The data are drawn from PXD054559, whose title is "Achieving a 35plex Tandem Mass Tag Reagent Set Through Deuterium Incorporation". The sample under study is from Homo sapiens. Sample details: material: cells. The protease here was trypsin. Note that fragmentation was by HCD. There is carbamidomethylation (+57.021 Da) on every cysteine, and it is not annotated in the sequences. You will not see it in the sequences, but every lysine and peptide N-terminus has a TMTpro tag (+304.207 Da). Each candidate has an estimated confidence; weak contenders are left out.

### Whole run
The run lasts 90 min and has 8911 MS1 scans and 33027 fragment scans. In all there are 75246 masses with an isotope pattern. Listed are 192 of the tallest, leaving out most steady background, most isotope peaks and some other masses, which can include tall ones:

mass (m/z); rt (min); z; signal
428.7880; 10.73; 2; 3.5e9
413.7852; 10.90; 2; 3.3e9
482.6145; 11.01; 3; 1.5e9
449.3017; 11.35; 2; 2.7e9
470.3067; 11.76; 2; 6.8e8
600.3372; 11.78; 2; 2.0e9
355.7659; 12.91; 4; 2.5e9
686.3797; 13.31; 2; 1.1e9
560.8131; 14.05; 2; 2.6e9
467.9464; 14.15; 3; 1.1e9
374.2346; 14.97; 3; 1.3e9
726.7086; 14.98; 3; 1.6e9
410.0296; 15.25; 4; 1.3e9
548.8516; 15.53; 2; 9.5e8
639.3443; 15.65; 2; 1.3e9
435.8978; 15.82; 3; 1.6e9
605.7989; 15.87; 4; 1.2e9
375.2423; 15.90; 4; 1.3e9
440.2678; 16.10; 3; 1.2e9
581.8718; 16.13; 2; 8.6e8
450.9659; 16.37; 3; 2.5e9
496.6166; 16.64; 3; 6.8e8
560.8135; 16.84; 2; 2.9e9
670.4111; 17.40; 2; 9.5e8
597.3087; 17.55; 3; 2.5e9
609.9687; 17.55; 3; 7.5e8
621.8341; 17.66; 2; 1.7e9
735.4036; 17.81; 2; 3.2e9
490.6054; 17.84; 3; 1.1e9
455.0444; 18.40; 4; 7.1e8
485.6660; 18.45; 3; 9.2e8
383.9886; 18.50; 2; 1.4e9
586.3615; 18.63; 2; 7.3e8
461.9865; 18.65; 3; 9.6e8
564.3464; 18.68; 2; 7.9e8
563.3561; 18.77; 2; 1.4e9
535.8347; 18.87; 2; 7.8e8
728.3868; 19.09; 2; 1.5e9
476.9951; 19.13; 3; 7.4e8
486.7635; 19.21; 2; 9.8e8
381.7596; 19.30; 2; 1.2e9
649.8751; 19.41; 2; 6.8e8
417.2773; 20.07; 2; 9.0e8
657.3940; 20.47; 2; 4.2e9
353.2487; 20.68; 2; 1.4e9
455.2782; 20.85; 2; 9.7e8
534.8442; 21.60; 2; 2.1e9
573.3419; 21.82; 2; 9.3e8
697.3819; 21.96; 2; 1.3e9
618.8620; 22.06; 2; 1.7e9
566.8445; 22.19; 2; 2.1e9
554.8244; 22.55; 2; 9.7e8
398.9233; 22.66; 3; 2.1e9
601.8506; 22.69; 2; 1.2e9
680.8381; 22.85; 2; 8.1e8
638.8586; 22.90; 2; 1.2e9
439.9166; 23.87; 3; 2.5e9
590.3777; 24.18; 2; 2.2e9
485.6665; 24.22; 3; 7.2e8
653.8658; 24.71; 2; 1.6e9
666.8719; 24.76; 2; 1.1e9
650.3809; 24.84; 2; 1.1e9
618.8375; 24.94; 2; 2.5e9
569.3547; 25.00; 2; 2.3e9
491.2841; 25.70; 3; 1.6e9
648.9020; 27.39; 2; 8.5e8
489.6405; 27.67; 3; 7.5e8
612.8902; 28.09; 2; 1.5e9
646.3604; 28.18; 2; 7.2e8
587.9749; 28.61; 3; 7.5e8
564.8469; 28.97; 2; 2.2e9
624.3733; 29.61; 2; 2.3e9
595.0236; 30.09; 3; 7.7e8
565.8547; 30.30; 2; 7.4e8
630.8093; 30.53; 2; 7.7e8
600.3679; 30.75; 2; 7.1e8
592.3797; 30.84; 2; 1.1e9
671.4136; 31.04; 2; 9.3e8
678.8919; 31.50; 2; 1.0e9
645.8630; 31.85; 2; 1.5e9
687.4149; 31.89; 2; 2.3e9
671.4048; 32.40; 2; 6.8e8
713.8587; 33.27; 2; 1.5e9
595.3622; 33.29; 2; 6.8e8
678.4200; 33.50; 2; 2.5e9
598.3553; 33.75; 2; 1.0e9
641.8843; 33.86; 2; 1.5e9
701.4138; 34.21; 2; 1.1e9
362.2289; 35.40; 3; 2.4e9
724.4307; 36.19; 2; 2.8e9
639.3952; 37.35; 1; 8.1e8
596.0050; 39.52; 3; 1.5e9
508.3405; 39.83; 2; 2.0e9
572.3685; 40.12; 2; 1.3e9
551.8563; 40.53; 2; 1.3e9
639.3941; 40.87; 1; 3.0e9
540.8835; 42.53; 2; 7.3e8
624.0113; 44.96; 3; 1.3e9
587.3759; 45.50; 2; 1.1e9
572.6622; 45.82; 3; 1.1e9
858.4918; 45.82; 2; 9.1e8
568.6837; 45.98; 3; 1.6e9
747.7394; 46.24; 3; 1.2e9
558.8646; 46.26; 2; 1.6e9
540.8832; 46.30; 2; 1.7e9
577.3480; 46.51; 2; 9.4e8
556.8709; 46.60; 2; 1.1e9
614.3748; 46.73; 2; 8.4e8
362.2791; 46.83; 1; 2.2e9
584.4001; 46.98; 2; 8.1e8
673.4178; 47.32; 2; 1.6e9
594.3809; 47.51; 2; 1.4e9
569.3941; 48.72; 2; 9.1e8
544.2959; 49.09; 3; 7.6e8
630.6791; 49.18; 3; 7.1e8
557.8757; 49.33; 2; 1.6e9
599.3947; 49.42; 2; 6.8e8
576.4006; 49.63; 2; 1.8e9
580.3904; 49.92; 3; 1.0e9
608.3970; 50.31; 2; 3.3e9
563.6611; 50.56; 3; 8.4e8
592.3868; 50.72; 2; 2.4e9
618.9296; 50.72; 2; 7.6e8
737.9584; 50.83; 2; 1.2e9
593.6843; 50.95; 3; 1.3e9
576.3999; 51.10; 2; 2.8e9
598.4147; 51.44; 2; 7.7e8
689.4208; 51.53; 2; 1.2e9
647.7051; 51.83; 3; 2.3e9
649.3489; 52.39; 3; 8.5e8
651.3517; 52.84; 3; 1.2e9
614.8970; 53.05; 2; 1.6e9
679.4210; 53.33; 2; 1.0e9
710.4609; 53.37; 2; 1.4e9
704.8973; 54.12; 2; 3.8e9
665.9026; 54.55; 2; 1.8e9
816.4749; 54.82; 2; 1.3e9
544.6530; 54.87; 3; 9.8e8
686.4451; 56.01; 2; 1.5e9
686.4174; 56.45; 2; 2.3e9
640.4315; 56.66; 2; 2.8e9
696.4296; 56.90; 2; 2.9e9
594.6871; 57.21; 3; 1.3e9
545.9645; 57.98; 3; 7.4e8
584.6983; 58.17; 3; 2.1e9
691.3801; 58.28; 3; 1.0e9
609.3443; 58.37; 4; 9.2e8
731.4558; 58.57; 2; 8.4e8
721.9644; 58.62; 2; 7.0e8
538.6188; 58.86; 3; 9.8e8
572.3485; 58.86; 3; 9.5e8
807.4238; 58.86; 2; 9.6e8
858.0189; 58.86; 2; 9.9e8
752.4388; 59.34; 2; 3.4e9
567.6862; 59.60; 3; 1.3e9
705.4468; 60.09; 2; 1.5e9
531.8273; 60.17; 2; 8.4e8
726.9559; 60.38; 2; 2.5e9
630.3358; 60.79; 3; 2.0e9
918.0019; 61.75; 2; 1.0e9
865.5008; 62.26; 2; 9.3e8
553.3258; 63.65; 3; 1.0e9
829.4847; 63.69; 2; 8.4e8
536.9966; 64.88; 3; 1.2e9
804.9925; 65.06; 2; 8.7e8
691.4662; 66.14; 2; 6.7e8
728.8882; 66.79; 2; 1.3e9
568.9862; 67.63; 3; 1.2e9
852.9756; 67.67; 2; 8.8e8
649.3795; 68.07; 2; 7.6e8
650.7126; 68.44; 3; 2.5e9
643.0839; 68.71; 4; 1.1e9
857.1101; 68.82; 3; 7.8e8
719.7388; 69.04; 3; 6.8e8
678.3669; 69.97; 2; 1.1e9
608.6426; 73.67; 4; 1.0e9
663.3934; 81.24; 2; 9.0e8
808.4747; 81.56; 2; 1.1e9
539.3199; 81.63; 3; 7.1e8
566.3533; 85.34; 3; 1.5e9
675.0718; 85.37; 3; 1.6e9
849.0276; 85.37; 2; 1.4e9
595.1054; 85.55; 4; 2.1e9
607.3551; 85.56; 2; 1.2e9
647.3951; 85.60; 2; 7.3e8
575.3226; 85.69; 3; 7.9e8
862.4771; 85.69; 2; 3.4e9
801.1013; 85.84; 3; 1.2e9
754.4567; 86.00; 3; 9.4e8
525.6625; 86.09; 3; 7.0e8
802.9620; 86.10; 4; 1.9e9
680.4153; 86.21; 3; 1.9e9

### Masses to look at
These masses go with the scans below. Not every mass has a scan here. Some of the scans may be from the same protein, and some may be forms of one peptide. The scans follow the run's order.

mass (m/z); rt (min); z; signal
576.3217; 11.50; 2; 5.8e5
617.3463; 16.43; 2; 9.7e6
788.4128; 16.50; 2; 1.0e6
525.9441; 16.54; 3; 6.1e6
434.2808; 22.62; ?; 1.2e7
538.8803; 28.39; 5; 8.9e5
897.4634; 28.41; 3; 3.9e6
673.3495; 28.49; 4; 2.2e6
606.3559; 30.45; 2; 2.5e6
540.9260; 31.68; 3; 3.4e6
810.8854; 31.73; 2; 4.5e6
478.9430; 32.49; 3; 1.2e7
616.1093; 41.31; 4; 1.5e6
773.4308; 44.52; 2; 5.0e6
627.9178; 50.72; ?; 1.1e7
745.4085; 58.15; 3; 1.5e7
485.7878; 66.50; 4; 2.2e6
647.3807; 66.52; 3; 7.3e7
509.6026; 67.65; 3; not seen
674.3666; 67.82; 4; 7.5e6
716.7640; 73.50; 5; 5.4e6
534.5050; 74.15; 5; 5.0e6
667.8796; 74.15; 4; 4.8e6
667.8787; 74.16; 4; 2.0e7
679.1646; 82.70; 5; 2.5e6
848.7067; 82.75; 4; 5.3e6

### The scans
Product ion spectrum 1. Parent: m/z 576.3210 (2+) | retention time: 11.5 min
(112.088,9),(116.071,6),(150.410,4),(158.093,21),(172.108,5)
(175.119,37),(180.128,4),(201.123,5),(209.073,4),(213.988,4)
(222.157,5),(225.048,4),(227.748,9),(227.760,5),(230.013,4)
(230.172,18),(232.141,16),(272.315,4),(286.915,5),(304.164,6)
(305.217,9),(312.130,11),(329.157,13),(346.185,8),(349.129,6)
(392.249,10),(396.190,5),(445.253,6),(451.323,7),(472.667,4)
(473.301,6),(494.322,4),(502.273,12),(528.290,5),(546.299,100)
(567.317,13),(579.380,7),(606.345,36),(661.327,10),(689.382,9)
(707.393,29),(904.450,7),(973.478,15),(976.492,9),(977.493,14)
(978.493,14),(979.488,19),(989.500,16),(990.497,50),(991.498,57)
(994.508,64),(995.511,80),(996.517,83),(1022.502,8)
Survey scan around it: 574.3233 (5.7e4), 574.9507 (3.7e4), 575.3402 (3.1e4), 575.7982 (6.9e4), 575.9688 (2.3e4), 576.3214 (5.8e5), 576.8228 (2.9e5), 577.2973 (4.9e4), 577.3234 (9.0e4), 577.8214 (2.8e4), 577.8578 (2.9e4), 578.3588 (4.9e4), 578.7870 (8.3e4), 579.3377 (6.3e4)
Shortlist:
#1 SVDTVNGR, probability 99%
From: Inositol polyphosphate-4-phosphatase type I A (INPP4A, Q96PE3)
Labelled peaks:
546.299	y5
175.119	y1
606.345	b3
707.393	b4
158.093	y1-NH3
232.141	y2
329.157	y3-NH3
567.317	prec-H2O++
661.327	y6
392.249	b1
305.217	cleaved tag
112.088	imm. R-NH3
689.382	b4-H2O
346.185	y3
445.253	y4
473.301	b2-H2O
528.290	y5-H2O

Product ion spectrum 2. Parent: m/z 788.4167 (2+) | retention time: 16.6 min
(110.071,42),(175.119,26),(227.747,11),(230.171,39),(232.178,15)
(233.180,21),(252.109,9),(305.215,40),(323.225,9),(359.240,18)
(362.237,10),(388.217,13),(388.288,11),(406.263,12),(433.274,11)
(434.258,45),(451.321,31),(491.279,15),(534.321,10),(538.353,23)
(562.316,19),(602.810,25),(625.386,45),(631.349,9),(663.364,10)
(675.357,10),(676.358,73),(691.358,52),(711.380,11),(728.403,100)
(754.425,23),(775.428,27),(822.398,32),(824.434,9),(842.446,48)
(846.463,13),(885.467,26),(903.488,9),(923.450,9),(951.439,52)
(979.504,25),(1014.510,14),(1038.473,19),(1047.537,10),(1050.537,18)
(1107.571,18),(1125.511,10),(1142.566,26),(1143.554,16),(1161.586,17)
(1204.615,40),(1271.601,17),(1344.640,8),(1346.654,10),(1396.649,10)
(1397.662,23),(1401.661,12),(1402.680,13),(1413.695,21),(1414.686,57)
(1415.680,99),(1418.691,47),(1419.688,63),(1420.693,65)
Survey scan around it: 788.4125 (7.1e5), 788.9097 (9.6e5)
Shortlist:
#1 EGAEMESSK, probability 99%
From: Nucleotide exchange factor SIL1 (SIL1, Q9H173)
Labelled peaks:
951.439	b6
691.358	b4
625.386	y3
434.258	b1
305.215	cleaved tag
822.398	b5
451.321	y1
1142.566	y8
885.467	y5
538.353	y2
754.425	y4
562.316	b3
1038.473	b7
491.279	b2
1014.510	y6
406.263	a1
534.321	a3
663.364	a4
1125.511	b8
923.450	a6

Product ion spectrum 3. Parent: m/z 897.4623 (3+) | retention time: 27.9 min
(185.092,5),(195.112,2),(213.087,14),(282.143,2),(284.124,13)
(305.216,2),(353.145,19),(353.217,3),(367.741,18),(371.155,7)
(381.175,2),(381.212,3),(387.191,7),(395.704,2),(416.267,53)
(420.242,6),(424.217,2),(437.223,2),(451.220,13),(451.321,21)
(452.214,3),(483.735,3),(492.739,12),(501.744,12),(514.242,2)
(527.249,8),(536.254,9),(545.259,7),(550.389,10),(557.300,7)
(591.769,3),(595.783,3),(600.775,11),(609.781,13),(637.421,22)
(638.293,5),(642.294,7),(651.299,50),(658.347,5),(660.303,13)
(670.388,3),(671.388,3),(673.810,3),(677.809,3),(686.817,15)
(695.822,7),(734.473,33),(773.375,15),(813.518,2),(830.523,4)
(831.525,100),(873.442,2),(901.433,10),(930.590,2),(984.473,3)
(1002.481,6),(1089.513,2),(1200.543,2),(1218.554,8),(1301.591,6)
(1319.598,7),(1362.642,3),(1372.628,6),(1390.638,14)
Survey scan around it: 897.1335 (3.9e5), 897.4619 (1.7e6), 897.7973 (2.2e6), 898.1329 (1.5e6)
Shortlist:
#1 DHTDQTSETAPDASVPPSVK, probability 99%
From: (E3-independent) E2 ubiquitin-conjugating enzyme (UBE2O, Q9C0C9)
Labelled peaks:
831.525	y5
416.267	y5++
651.299	b9-H2O++
734.473	y4
637.421	y3
451.321	y1
367.741	y4++
773.375	b4
686.817	b10-H2O++
213.087	internal PD
1390.638	b10
284.124	internal APD
660.303	b9++
451.220	b5++
609.781	b8++
492.739	b6-H2O++
501.744	b6++
600.775	b8-H2O++
550.389	y2
901.433	b5
536.254	b7-H2O++
1218.554	b8
695.822	b10++
1319.598	b9
387.191	b4++
557.300	b2
545.259	b7++
371.155	internal PDAS
1372.628	b10-H2O
1301.591	b9-H2O
420.242	b1
1002.481	b6
185.092	internal PS
658.347	b3
984.473	b6-H2O
381.212	internal SVPP
1362.642	a10
1200.543	b8-H2O
305.216	cleaved tag
930.590	y6
1089.513	b7
813.518	y5-H2O
195.112	internal PP
282.143	internal PPS
873.442	a5

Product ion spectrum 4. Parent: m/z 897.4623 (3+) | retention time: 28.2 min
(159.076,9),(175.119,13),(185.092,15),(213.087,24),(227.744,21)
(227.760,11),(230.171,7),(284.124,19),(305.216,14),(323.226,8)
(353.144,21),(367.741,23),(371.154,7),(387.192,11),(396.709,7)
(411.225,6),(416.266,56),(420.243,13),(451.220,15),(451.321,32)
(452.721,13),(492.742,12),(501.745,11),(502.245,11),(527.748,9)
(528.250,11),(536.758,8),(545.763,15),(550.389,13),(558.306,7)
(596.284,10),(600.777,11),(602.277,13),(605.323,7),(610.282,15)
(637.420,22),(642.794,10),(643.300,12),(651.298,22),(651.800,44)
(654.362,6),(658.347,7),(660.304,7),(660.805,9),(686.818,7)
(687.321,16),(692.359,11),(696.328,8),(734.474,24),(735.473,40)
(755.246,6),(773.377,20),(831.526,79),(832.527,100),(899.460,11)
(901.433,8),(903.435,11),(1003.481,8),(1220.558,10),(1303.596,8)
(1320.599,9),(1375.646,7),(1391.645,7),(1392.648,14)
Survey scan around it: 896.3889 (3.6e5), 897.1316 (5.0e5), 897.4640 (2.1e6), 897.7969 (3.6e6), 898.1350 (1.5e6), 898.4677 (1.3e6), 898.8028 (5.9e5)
The same precursor as scan 3 and at about the same time. Shared peaks include scan 3's b9++, y1, y2, y3, y4, y4++, y5 and y5++.
Shortlist:
#1 DHTDQTSETAPDASVPPSVK, probability 99%
From: (E3-independent) E2 ubiquitin-conjugating enzyme (UBE2O, Q9C0C9)
Labelled peaks:
831.526	y5
416.266	y5++
651.800	b9-NH3++
451.321	y1
734.474	y4
213.087	internal PD
367.741	y4++
651.298	b9-H2O++
637.420	y3
773.377	b4
284.124	internal APD
185.092	internal PS
451.220	b5++
305.216	cleaved tag
550.389	y2
420.243	b1
492.742	b6-H2O++
502.245	b6++ isotope
387.192	b4++
600.777	b8-H2O++
501.745	b6++
660.805	b9++ isotope
159.076	internal AS
901.433	b5
686.818	b10-H2O++
660.304	b9++
658.347	b3
371.154	internal PDAS

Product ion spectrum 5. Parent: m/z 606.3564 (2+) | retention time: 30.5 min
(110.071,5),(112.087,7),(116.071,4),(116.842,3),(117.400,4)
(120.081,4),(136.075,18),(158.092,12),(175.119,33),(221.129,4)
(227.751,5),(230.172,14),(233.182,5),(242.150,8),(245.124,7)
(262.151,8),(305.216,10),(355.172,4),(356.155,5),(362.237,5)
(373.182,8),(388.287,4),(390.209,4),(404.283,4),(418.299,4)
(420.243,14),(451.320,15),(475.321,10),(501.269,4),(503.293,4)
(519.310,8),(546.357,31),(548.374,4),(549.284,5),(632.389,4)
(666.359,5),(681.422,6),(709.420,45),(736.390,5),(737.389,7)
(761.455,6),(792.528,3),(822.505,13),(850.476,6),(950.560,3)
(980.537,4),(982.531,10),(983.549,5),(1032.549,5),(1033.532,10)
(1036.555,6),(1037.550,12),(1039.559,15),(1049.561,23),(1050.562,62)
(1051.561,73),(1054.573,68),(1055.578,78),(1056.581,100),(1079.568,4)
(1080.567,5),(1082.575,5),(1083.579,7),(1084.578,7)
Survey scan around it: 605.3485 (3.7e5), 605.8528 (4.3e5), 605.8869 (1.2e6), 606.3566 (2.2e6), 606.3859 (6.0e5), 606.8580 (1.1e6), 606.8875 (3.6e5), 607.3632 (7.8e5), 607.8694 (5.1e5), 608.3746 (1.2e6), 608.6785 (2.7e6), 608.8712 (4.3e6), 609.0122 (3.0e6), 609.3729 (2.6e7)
Shortlist:
#1 GLAYIQSR, probability 99%
From: TBC1 domain family member 23 (TBC1D23, Q9NUY8)
Labelled peaks:
709.420	b4
175.119	y1
546.357	b3
136.075	imm. Y
822.505	b5
158.092	y1-NH3
305.216	cleaved tag
475.321	b2
373.182	y3-NH3
262.151	y2
737.389	y6
245.124	y2-NH3
112.087	imm. R-NH3
681.422	a4
850.476	y7
362.237	b1
666.359	y5
503.293	y4
390.209	y3
950.560	b6

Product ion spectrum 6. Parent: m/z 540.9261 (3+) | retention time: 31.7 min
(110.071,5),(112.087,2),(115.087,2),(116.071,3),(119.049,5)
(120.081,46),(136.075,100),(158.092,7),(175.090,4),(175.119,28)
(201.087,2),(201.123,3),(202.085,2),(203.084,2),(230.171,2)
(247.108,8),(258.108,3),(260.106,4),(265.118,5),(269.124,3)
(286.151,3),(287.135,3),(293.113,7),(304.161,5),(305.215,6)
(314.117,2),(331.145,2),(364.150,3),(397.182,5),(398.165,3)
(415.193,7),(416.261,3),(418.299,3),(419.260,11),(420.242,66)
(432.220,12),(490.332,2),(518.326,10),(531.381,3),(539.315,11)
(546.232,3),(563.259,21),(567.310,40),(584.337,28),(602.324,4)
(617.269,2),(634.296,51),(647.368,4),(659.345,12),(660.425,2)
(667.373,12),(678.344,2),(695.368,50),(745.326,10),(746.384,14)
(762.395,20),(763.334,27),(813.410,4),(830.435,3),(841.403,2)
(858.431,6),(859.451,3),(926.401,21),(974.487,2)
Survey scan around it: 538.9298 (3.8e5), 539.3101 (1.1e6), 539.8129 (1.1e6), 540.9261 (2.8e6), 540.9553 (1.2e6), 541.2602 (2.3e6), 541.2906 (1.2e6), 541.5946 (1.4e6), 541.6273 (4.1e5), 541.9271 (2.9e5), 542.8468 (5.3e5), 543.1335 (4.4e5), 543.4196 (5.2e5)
Shortlist:
#1 DFQYEAMQER, probability 99%
From: Tuftelin-interacting protein 11 (TFIP11, Q9UBB9)
Labelled peaks:
136.075	imm. Y
420.242	b1
634.296	y5
695.368	b3
120.081	imm. F
567.310	b2
175.119	y1
763.334	y6
563.259	y4
926.401	y7
667.373	a3
432.220	y3
539.315	a2
745.326	y6-H2O
158.092	y1-NH3
293.113	internal YE
415.193	y3-NH3
858.431	b4
305.215	cleaved tag
304.161	y2
265.118	internal YE-CO
260.106	internal MQ
175.090	internal AM-CO
830.435	a4
287.135	y2-NH3
364.150	internal YEA
258.108	internal QE
546.232	y4-NH3
286.151	y2-H2O
841.403	b4-NH3
678.344	b3-NH3
112.087	imm. R-NH3
201.087	internal EA
331.145	internal AMQ
617.269	y5-NH3
203.084	internal AM

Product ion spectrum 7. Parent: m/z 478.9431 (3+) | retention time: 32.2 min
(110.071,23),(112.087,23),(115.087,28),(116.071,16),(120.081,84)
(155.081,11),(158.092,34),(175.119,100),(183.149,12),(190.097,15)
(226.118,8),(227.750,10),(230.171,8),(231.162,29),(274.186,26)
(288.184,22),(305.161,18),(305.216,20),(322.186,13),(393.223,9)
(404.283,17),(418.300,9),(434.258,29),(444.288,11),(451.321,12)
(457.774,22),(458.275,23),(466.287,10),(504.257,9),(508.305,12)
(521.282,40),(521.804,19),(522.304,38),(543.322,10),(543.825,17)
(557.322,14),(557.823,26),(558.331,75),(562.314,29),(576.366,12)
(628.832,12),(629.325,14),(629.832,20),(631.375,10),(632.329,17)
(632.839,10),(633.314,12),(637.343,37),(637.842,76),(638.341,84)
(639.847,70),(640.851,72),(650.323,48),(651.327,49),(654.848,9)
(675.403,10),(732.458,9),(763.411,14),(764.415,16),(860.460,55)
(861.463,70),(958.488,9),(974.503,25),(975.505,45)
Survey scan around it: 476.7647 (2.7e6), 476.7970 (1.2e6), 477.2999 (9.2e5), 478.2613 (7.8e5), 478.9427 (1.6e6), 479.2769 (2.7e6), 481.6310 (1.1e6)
Shortlist:
#1 RNPLEQAFR, probability 99%
From: Fatty acyl-CoA reductase 1 (FAR1, Q8WVX9)
Labelled peaks:
175.119	y1
120.081	imm. F
558.331	b2-NH3
860.460	y7
650.323	y5
521.282	y4
158.092	y1-NH3
231.162	b1++
974.503	y8
112.087	imm. R-NH3
458.275	b5++ isotope
457.774	b5++
288.184	b2++
305.216	cleaved tag
521.804	b6++
305.161	y2-NH3
763.411	y6
557.322	b7++
322.186	y2
393.223	y3
504.257	y4-NH3

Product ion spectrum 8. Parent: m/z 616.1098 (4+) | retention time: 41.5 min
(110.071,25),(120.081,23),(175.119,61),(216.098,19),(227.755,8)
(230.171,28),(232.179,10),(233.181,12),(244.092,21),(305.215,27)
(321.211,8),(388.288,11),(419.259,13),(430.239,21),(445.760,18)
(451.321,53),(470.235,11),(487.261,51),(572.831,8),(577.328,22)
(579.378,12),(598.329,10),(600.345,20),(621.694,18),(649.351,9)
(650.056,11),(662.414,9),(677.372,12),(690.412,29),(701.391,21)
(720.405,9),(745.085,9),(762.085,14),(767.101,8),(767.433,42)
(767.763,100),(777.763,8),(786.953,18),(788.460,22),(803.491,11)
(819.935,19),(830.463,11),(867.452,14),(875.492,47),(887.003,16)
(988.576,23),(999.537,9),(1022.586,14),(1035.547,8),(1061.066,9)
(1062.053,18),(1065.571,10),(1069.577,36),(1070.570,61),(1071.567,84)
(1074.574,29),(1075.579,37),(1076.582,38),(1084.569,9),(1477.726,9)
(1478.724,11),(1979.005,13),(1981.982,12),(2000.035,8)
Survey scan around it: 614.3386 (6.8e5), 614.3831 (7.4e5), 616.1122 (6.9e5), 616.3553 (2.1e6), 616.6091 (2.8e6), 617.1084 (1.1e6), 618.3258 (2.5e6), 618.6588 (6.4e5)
Shortlist: no peptide assigned

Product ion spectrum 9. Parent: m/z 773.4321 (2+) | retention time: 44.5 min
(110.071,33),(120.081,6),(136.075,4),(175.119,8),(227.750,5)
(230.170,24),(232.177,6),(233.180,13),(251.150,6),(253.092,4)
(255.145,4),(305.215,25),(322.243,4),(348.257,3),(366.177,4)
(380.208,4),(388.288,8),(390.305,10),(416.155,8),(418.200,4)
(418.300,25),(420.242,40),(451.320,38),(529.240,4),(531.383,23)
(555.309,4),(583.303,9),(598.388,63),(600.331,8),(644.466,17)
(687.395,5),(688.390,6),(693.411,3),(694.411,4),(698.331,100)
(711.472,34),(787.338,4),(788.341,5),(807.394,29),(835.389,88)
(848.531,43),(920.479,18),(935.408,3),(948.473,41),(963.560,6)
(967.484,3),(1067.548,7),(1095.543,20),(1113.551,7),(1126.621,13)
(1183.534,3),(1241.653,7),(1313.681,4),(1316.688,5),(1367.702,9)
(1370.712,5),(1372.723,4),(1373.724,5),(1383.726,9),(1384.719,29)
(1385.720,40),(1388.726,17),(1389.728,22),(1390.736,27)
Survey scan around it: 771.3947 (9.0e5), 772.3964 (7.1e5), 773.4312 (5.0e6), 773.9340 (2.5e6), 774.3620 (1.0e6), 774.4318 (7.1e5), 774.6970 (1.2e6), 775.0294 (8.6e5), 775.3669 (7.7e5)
Shortlist:
#1 DYDHLFK, probability 99%
From: Ras-related protein Rab-35 (RAB35, Q15286)
Labelled peaks:
698.331	b3
835.389	b4
598.388	y2
848.531	y4
948.473	b5
420.242	b1
451.320	y1
711.472	y3
110.071	imm. H
807.394	a4
305.215	cleaved tag
1095.543	b6
920.479	a5
1126.621	y6
583.303	b2
416.155	internal YDH
1067.548	a6
963.560	y5
120.081	imm. F
251.150	internal HL
366.177	internal DHL
418.200	b4++
555.309	a2
136.075	imm. Y
529.240	internal YDHL
253.092	internal DH

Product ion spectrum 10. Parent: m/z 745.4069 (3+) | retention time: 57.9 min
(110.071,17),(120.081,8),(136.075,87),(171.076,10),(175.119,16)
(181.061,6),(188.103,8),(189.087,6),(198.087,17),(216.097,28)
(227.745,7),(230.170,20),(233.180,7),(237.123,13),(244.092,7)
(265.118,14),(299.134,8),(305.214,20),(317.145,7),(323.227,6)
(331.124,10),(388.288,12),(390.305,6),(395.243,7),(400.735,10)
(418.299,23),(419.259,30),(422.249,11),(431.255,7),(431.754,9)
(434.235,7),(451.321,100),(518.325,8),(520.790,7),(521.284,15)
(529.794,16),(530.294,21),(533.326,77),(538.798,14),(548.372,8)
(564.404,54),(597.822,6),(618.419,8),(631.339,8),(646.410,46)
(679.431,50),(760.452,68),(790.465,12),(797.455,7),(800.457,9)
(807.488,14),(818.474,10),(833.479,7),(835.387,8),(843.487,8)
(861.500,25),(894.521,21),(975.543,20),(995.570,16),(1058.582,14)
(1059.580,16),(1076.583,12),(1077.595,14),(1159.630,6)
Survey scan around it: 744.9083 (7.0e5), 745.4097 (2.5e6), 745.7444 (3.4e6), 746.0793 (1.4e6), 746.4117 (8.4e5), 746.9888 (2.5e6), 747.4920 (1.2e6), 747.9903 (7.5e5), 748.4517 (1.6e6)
Shortlist:
#1 LDINTNTYTSQDLK, probability 99%
From: Nucleotide exchange factor SIL1 (SIL1, Q9H173)
Labelled peaks:
451.321	y1
136.075	imm. Y
533.326	b2
760.452	b4
564.404	y2
679.431	y3
646.410	b3
216.097	internal NT
861.500	b5
418.299	b1
894.521	y5
305.214	cleaved tag
975.543	b6
198.087	internal NT-H2O
1059.580	b7-H2O isotope
995.570	y6
1058.582	b7-H2O
807.488	y4
1077.595	b7 isotope
265.118	internal TY
237.123	internal TY-CO
1076.583	b7
790.465	y4-NH3
331.124	internal SQD
171.076	internal TS-H2O
299.134	internal TNT-H2O
843.487	b5-H2O
618.419	a3
188.103	internal NT-CO
244.092	internal QD
395.243	y4-H2O++
317.145	internal TNT
390.305	a1
189.087	internal TS

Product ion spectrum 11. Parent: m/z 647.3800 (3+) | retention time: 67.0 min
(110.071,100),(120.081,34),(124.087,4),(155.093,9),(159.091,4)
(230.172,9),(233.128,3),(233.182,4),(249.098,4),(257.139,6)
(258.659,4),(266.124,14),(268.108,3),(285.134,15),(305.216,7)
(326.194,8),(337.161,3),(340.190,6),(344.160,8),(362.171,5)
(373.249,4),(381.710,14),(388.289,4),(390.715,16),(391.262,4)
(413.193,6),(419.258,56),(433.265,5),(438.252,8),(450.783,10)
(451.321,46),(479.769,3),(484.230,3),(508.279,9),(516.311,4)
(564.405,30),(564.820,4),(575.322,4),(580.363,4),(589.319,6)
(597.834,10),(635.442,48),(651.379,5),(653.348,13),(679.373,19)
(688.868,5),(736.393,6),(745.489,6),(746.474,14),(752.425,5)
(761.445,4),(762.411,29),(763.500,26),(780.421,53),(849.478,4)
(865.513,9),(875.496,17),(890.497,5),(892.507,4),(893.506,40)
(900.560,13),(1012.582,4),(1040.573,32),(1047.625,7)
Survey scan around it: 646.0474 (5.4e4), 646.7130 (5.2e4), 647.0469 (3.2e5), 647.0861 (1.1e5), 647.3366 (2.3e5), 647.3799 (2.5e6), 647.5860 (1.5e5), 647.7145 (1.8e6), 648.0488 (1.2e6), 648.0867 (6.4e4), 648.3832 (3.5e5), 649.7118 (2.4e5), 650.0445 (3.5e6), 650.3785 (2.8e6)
Shortlist:
#1 NPYTIFHQALK, probability 99%
From: Small ribosomal subunit protein uS7m (MRPS7, Q9Y2R9)
Labelled peaks:
110.071	imm. H
419.258	b1
780.421	b4
635.442	y3
451.321	y1
893.506	b5
120.081	imm. F
1040.573	b6
564.405	y2
762.411	b4-H2O
763.500	y4
679.373	b3
875.496	b5-H2O
285.134	internal FH
746.474	y4-NH3
266.124	internal HQ
900.560	y5
653.348	b8++
450.783	y5++
865.513	a5
344.160	internal PYT-H2O
305.216	cleaved tag
1047.625	y6
745.489	y4-H2O
413.193	internal FHQ
257.139	internal FH-CO
589.319	b7++
362.171	internal PYT
651.379	a3
688.868	b9++
752.425	a4
1012.582	a6
391.262	a1
516.311	b2
761.445	y10++
337.161	internal HQA
484.230	internal FHQA

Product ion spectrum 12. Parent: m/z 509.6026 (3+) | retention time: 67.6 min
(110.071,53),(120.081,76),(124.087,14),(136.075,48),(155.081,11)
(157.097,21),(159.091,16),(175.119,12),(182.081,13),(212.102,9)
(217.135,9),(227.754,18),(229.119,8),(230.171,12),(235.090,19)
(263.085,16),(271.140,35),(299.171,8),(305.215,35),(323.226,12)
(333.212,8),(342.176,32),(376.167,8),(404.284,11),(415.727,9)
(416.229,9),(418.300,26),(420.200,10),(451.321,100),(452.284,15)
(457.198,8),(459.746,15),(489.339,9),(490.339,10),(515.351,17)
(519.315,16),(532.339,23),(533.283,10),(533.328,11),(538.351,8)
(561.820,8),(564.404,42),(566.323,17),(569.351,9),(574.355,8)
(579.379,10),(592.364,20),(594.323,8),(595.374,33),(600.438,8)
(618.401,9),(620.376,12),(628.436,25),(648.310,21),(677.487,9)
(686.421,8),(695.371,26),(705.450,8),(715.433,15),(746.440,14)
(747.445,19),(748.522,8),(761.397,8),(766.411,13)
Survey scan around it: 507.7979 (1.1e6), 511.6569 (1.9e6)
Shortlist:
#1 FNEALDIMNR, probability 99%
From: Tuftelin-interacting protein 11 (TFIP11, Q9UBB9)
Labelled peaks:
120.081	imm. F
305.215	cleaved tag
695.371	b3
648.310	y5
566.323	b2
452.284	b1
766.411	b4
175.119	y1
420.200	y3
533.283	y4
761.397	y6

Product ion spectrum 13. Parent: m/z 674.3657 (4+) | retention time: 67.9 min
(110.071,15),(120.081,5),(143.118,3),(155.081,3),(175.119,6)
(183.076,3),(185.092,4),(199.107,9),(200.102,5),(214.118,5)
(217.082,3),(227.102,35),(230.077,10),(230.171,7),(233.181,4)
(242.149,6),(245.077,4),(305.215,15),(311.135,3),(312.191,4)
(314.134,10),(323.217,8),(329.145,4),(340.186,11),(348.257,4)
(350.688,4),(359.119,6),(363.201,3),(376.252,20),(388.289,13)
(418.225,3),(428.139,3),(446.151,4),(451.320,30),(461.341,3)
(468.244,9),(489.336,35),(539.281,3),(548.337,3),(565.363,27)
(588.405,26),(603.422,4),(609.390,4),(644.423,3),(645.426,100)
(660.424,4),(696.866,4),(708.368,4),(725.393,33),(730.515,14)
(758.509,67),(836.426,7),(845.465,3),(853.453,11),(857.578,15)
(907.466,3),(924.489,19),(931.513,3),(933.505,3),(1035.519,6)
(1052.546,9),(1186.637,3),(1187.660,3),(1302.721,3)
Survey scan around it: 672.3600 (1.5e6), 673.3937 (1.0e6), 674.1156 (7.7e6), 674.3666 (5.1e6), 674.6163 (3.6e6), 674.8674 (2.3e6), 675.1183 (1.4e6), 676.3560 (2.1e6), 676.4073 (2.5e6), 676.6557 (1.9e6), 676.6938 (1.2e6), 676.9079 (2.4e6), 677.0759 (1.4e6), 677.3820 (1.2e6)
Shortlist:
#1 ALVGLVNDESPEIQAQCNK as its M+1 isotope, probability 98%
From: TELO2-interacting protein 1 homolog (TTI1, O43156)
Labelled peaks:
645.426	b4
758.509	b5
227.102	internal PE
489.336	b2
725.393	y3
451.320	y1
565.363	y2
588.405	b3
376.252	b1
924.489	y5
305.215	cleaved tag
857.578	b6
730.515	a5
853.453	y4
340.186	internal PEI
314.134	internal ESP
230.077	internal ND
199.107	internal PE-CO
468.244	internal PEIQ
1052.546	y6
836.426	y4-NH3
359.119	internal NDE
242.149	internal IQ
1035.519	y6-NH3
200.102	internal QA
214.118	internal VN
329.145	internal VND
185.092	internal SP
245.077	internal DE
708.368	y3-NH3
348.257	a1
446.151	internal NDES
539.281	internal PEIQA
907.466	y5-NH3
461.341	a2
1302.721	b10
363.201	y3++
217.082	internal ES
548.337	y2-NH3

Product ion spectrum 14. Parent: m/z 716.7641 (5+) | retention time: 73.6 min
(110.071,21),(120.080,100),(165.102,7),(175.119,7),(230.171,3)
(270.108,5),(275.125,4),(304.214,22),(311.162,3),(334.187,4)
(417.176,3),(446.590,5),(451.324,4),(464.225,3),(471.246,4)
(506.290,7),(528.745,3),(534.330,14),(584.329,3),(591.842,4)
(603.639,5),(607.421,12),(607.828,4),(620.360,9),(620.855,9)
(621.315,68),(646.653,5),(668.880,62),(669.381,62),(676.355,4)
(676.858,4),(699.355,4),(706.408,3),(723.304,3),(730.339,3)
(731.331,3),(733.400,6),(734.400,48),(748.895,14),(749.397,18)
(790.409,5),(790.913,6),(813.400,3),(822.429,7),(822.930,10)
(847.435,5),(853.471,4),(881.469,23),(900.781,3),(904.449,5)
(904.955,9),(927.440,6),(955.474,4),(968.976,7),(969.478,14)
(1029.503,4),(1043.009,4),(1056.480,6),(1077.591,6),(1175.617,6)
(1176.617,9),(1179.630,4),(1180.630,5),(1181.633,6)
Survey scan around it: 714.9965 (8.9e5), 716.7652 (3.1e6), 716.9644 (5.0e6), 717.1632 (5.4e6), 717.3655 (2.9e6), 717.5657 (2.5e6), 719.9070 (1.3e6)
Shortlist:
#1 SNDLFPVHHLDNNEFCPGDFVVDKR, probability 99%
From: (E3-independent) E2 ubiquitin-conjugating enzyme (UBE2O, Q9C0C9)
Labelled peaks:
120.080	imm. F
621.315	b3
669.381	y9++ isotope
668.880	y9++
734.400	b4
881.469	b5
304.214	y2++
110.071	imm. H
749.397	y10++ isotope
969.478	b14++ isotope
748.895	y10++
534.330	y6++
607.421	y2
822.930	y11++ isotope
904.955	b13++ isotope
620.360	y8++
968.976	b14++
822.429	y11++
506.290	b2
175.119	y1
790.913	b11++ isotope
1077.591	b7
904.449	b13++
847.435	b12++
790.409	b11++
270.108	internal PGD
334.187	internal PVH
676.858	b9++ isotope
853.471	a5
676.355	b9++
275.125	internal HH
607.828	b8++
471.246	internal PVHH
591.842	y7++
699.355	internal PVHHLD
584.329	internal PVHHL
706.408	a4
417.176	internal PGDF

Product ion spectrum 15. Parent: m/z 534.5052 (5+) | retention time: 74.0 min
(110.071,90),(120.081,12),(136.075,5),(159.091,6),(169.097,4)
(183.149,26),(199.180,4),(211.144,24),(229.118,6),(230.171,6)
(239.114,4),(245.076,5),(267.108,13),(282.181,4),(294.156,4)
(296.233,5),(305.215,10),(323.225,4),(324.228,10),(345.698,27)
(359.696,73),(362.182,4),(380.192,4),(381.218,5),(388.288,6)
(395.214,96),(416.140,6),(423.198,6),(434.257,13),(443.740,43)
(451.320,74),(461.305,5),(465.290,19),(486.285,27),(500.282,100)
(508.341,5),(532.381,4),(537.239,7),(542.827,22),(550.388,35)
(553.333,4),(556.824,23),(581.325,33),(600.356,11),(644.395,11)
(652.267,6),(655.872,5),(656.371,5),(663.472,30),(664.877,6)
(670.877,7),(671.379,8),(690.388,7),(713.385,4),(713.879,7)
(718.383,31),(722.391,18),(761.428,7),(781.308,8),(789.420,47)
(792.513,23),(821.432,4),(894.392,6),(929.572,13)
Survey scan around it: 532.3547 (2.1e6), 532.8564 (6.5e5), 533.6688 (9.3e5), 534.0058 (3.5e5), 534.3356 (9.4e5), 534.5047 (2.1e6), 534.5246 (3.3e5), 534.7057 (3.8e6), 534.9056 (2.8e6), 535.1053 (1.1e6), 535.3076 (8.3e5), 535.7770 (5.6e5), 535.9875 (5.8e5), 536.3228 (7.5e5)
Shortlist:
#1 EFHAPLIIDENGVHELVK, probability 99%
From: UDP-N-acetylhexosamine pyrophosphorylase (UAP1, Q16222)
Labelled peaks:
500.282	b6++
395.214	b4++
110.071	imm. H
451.320	y1
359.696	b3++
789.420	b4
443.740	b5++
550.388	y2
581.325	b2
718.383	b3
663.472	y3
183.149	internal PL-CO
211.144	internal PL
556.824	b7++
792.513	y4
465.290	y5++
722.391	y10++
434.257	b1
267.108	internal HE
929.572	y5
120.081	imm. F
600.356	y8++
305.215	cleaved tag
324.228	internal PLI
671.379	b9++ isotope
713.879	y10-NH3++
670.877	b9++
690.388	a3
761.428	a4
416.140	internal DENG
229.118	internal ID
423.198	internal GVHE
664.877	y9++
656.371	y9-H2O++ isotope
655.872	y9-H2O++
245.076	internal DE
362.182	internal HEL-H2O
380.192	internal HEL
294.156	internal GVH
553.333	a2
169.097	internal AP
282.181	internal APL
713.385	y10-H2O++
239.114	internal HE-CO
532.381	y2-H2O

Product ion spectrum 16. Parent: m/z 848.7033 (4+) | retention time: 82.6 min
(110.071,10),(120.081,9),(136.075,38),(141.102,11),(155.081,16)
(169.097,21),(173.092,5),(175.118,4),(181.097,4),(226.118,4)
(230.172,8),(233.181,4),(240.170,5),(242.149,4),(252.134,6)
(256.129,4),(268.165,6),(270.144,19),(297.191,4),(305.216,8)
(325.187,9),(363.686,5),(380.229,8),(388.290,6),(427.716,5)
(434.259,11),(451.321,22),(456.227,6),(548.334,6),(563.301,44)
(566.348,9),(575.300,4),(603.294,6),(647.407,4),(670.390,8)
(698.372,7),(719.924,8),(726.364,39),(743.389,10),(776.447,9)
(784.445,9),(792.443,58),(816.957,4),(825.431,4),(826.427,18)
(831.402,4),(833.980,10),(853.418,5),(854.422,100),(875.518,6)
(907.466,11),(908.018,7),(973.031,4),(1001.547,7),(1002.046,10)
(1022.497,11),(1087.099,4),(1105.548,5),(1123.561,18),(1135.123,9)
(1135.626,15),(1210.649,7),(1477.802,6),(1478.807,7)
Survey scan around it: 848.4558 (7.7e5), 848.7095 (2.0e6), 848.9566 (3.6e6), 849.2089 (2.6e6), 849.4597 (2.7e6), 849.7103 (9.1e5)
Shortlist:
#1 EEYQPATPGLGMFVEVKDPEDK, probability 99%
From: Transmembrane emp24 domain-containing protein 9 (TMED9, Q9BVK6)
Labelled peaks:
854.422	b4
792.443	y4
563.301	b2
726.364	b3
136.075	imm. Y
451.321	y1
169.097	internal PA
270.144	internal PAT
826.427	a4
1123.561	b7
155.081	internal PG
1135.626	y15++ isotope
141.102	internal PA-CO
907.466	y5
434.259	b1
833.980	y9++
1002.046	y12++ isotope
1135.123	y15++
120.081	imm. F
566.348	y2
325.187	internal PGLG
784.445	y8++
776.447	internal EVKD
305.216	cleaved tag
670.390	y6++
719.924	y7++
1001.547	y12++
698.372	a3
268.165	internal PGL
456.227	internal PGLGM
252.134	internal PAT-H2O
603.294	internal PGLGMF
548.334	y2-H2O
1105.548	b7-H2O
173.092	internal AT
256.129	internal TPG
647.407	internal VKD
973.031	y11++
226.118	internal QP

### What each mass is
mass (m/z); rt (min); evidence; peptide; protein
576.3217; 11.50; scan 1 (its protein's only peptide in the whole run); SVDTVNGR; INPP4A (rests on one peptide)
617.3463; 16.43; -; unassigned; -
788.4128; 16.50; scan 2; EGAEMESSK; SIL1
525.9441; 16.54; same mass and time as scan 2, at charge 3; EGAEMESSK; SIL1
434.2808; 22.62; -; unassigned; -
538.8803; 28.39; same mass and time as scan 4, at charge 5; DHTDQTSETAPDASVPPSVK; UBE2O
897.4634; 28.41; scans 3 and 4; DHTDQTSETAPDASVPPSVK; UBE2O
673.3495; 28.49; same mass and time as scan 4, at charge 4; DHTDQTSETAPDASVPPSVK; UBE2O
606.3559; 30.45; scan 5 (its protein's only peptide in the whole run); GLAYIQSR; TBC1D23 (rests on one peptide)
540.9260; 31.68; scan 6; DFQYEAMQER; TFIP11
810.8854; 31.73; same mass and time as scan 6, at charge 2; DFQYEAMQER; TFIP11
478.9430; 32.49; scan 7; RNPLEQAFR; FAR1
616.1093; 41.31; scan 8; unassigned; -
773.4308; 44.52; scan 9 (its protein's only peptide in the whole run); DYDHLFK; RAB35 (rests on one peptide)
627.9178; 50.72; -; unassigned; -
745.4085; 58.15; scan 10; LDINTNTYTSQDLK; SIL1
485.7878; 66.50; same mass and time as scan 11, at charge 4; NPYTIFHQALK; MRPS7
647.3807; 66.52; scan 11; NPYTIFHQALK; MRPS7
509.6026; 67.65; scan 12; FNEALDIMNR; TFIP11
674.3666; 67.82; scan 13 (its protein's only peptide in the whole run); ALVGLVNDESPEIQAQCNK as its M+1 isotope; TTI1 (rests on one peptide)
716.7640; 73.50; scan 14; SNDLFPVHHLDNNEFCPGDFVVDKR; UBE2O
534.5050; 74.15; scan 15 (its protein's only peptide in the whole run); EFHAPLIIDENGVHELVK; UAP1 (rests on one peptide)
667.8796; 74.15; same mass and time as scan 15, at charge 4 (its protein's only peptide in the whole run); EFHAPLIIDENGVHELVK; UAP1 (rests on one peptide)
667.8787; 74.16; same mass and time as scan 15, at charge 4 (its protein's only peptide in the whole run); EFHAPLIIDENGVHELVK; UAP1 (rests on one peptide)
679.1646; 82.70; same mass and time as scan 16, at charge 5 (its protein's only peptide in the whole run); EEYQPATPGLGMFVEVKDPEDK; TMED9 (rests on one peptide)
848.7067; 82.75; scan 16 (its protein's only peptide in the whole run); EEYQPATPGLGMFVEVKDPEDK; TMED9 (rests on one peptide)

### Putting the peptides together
- Scans 2 and 10: 2 peptides of Nucleotide exchange factor SIL1 (SIL1, Q9H173). These scans cover residues 119-132 and 140-148 of its 461 residues.
- Scans 3, 4 and 14: 2 peptides of (E3-independent) E2 ubiquitin-conjugating enzyme (UBE2O, Q9C0C9). These scans cover residues 570-594 and 1214-1233 of its 1292 residues.
- Scans 6 and 12: 2 peptides of Tuftelin-interacting protein 11 (TFIP11, Q9UBB9). These scans cover residues 704-713 and 742-751 of its 837 residues.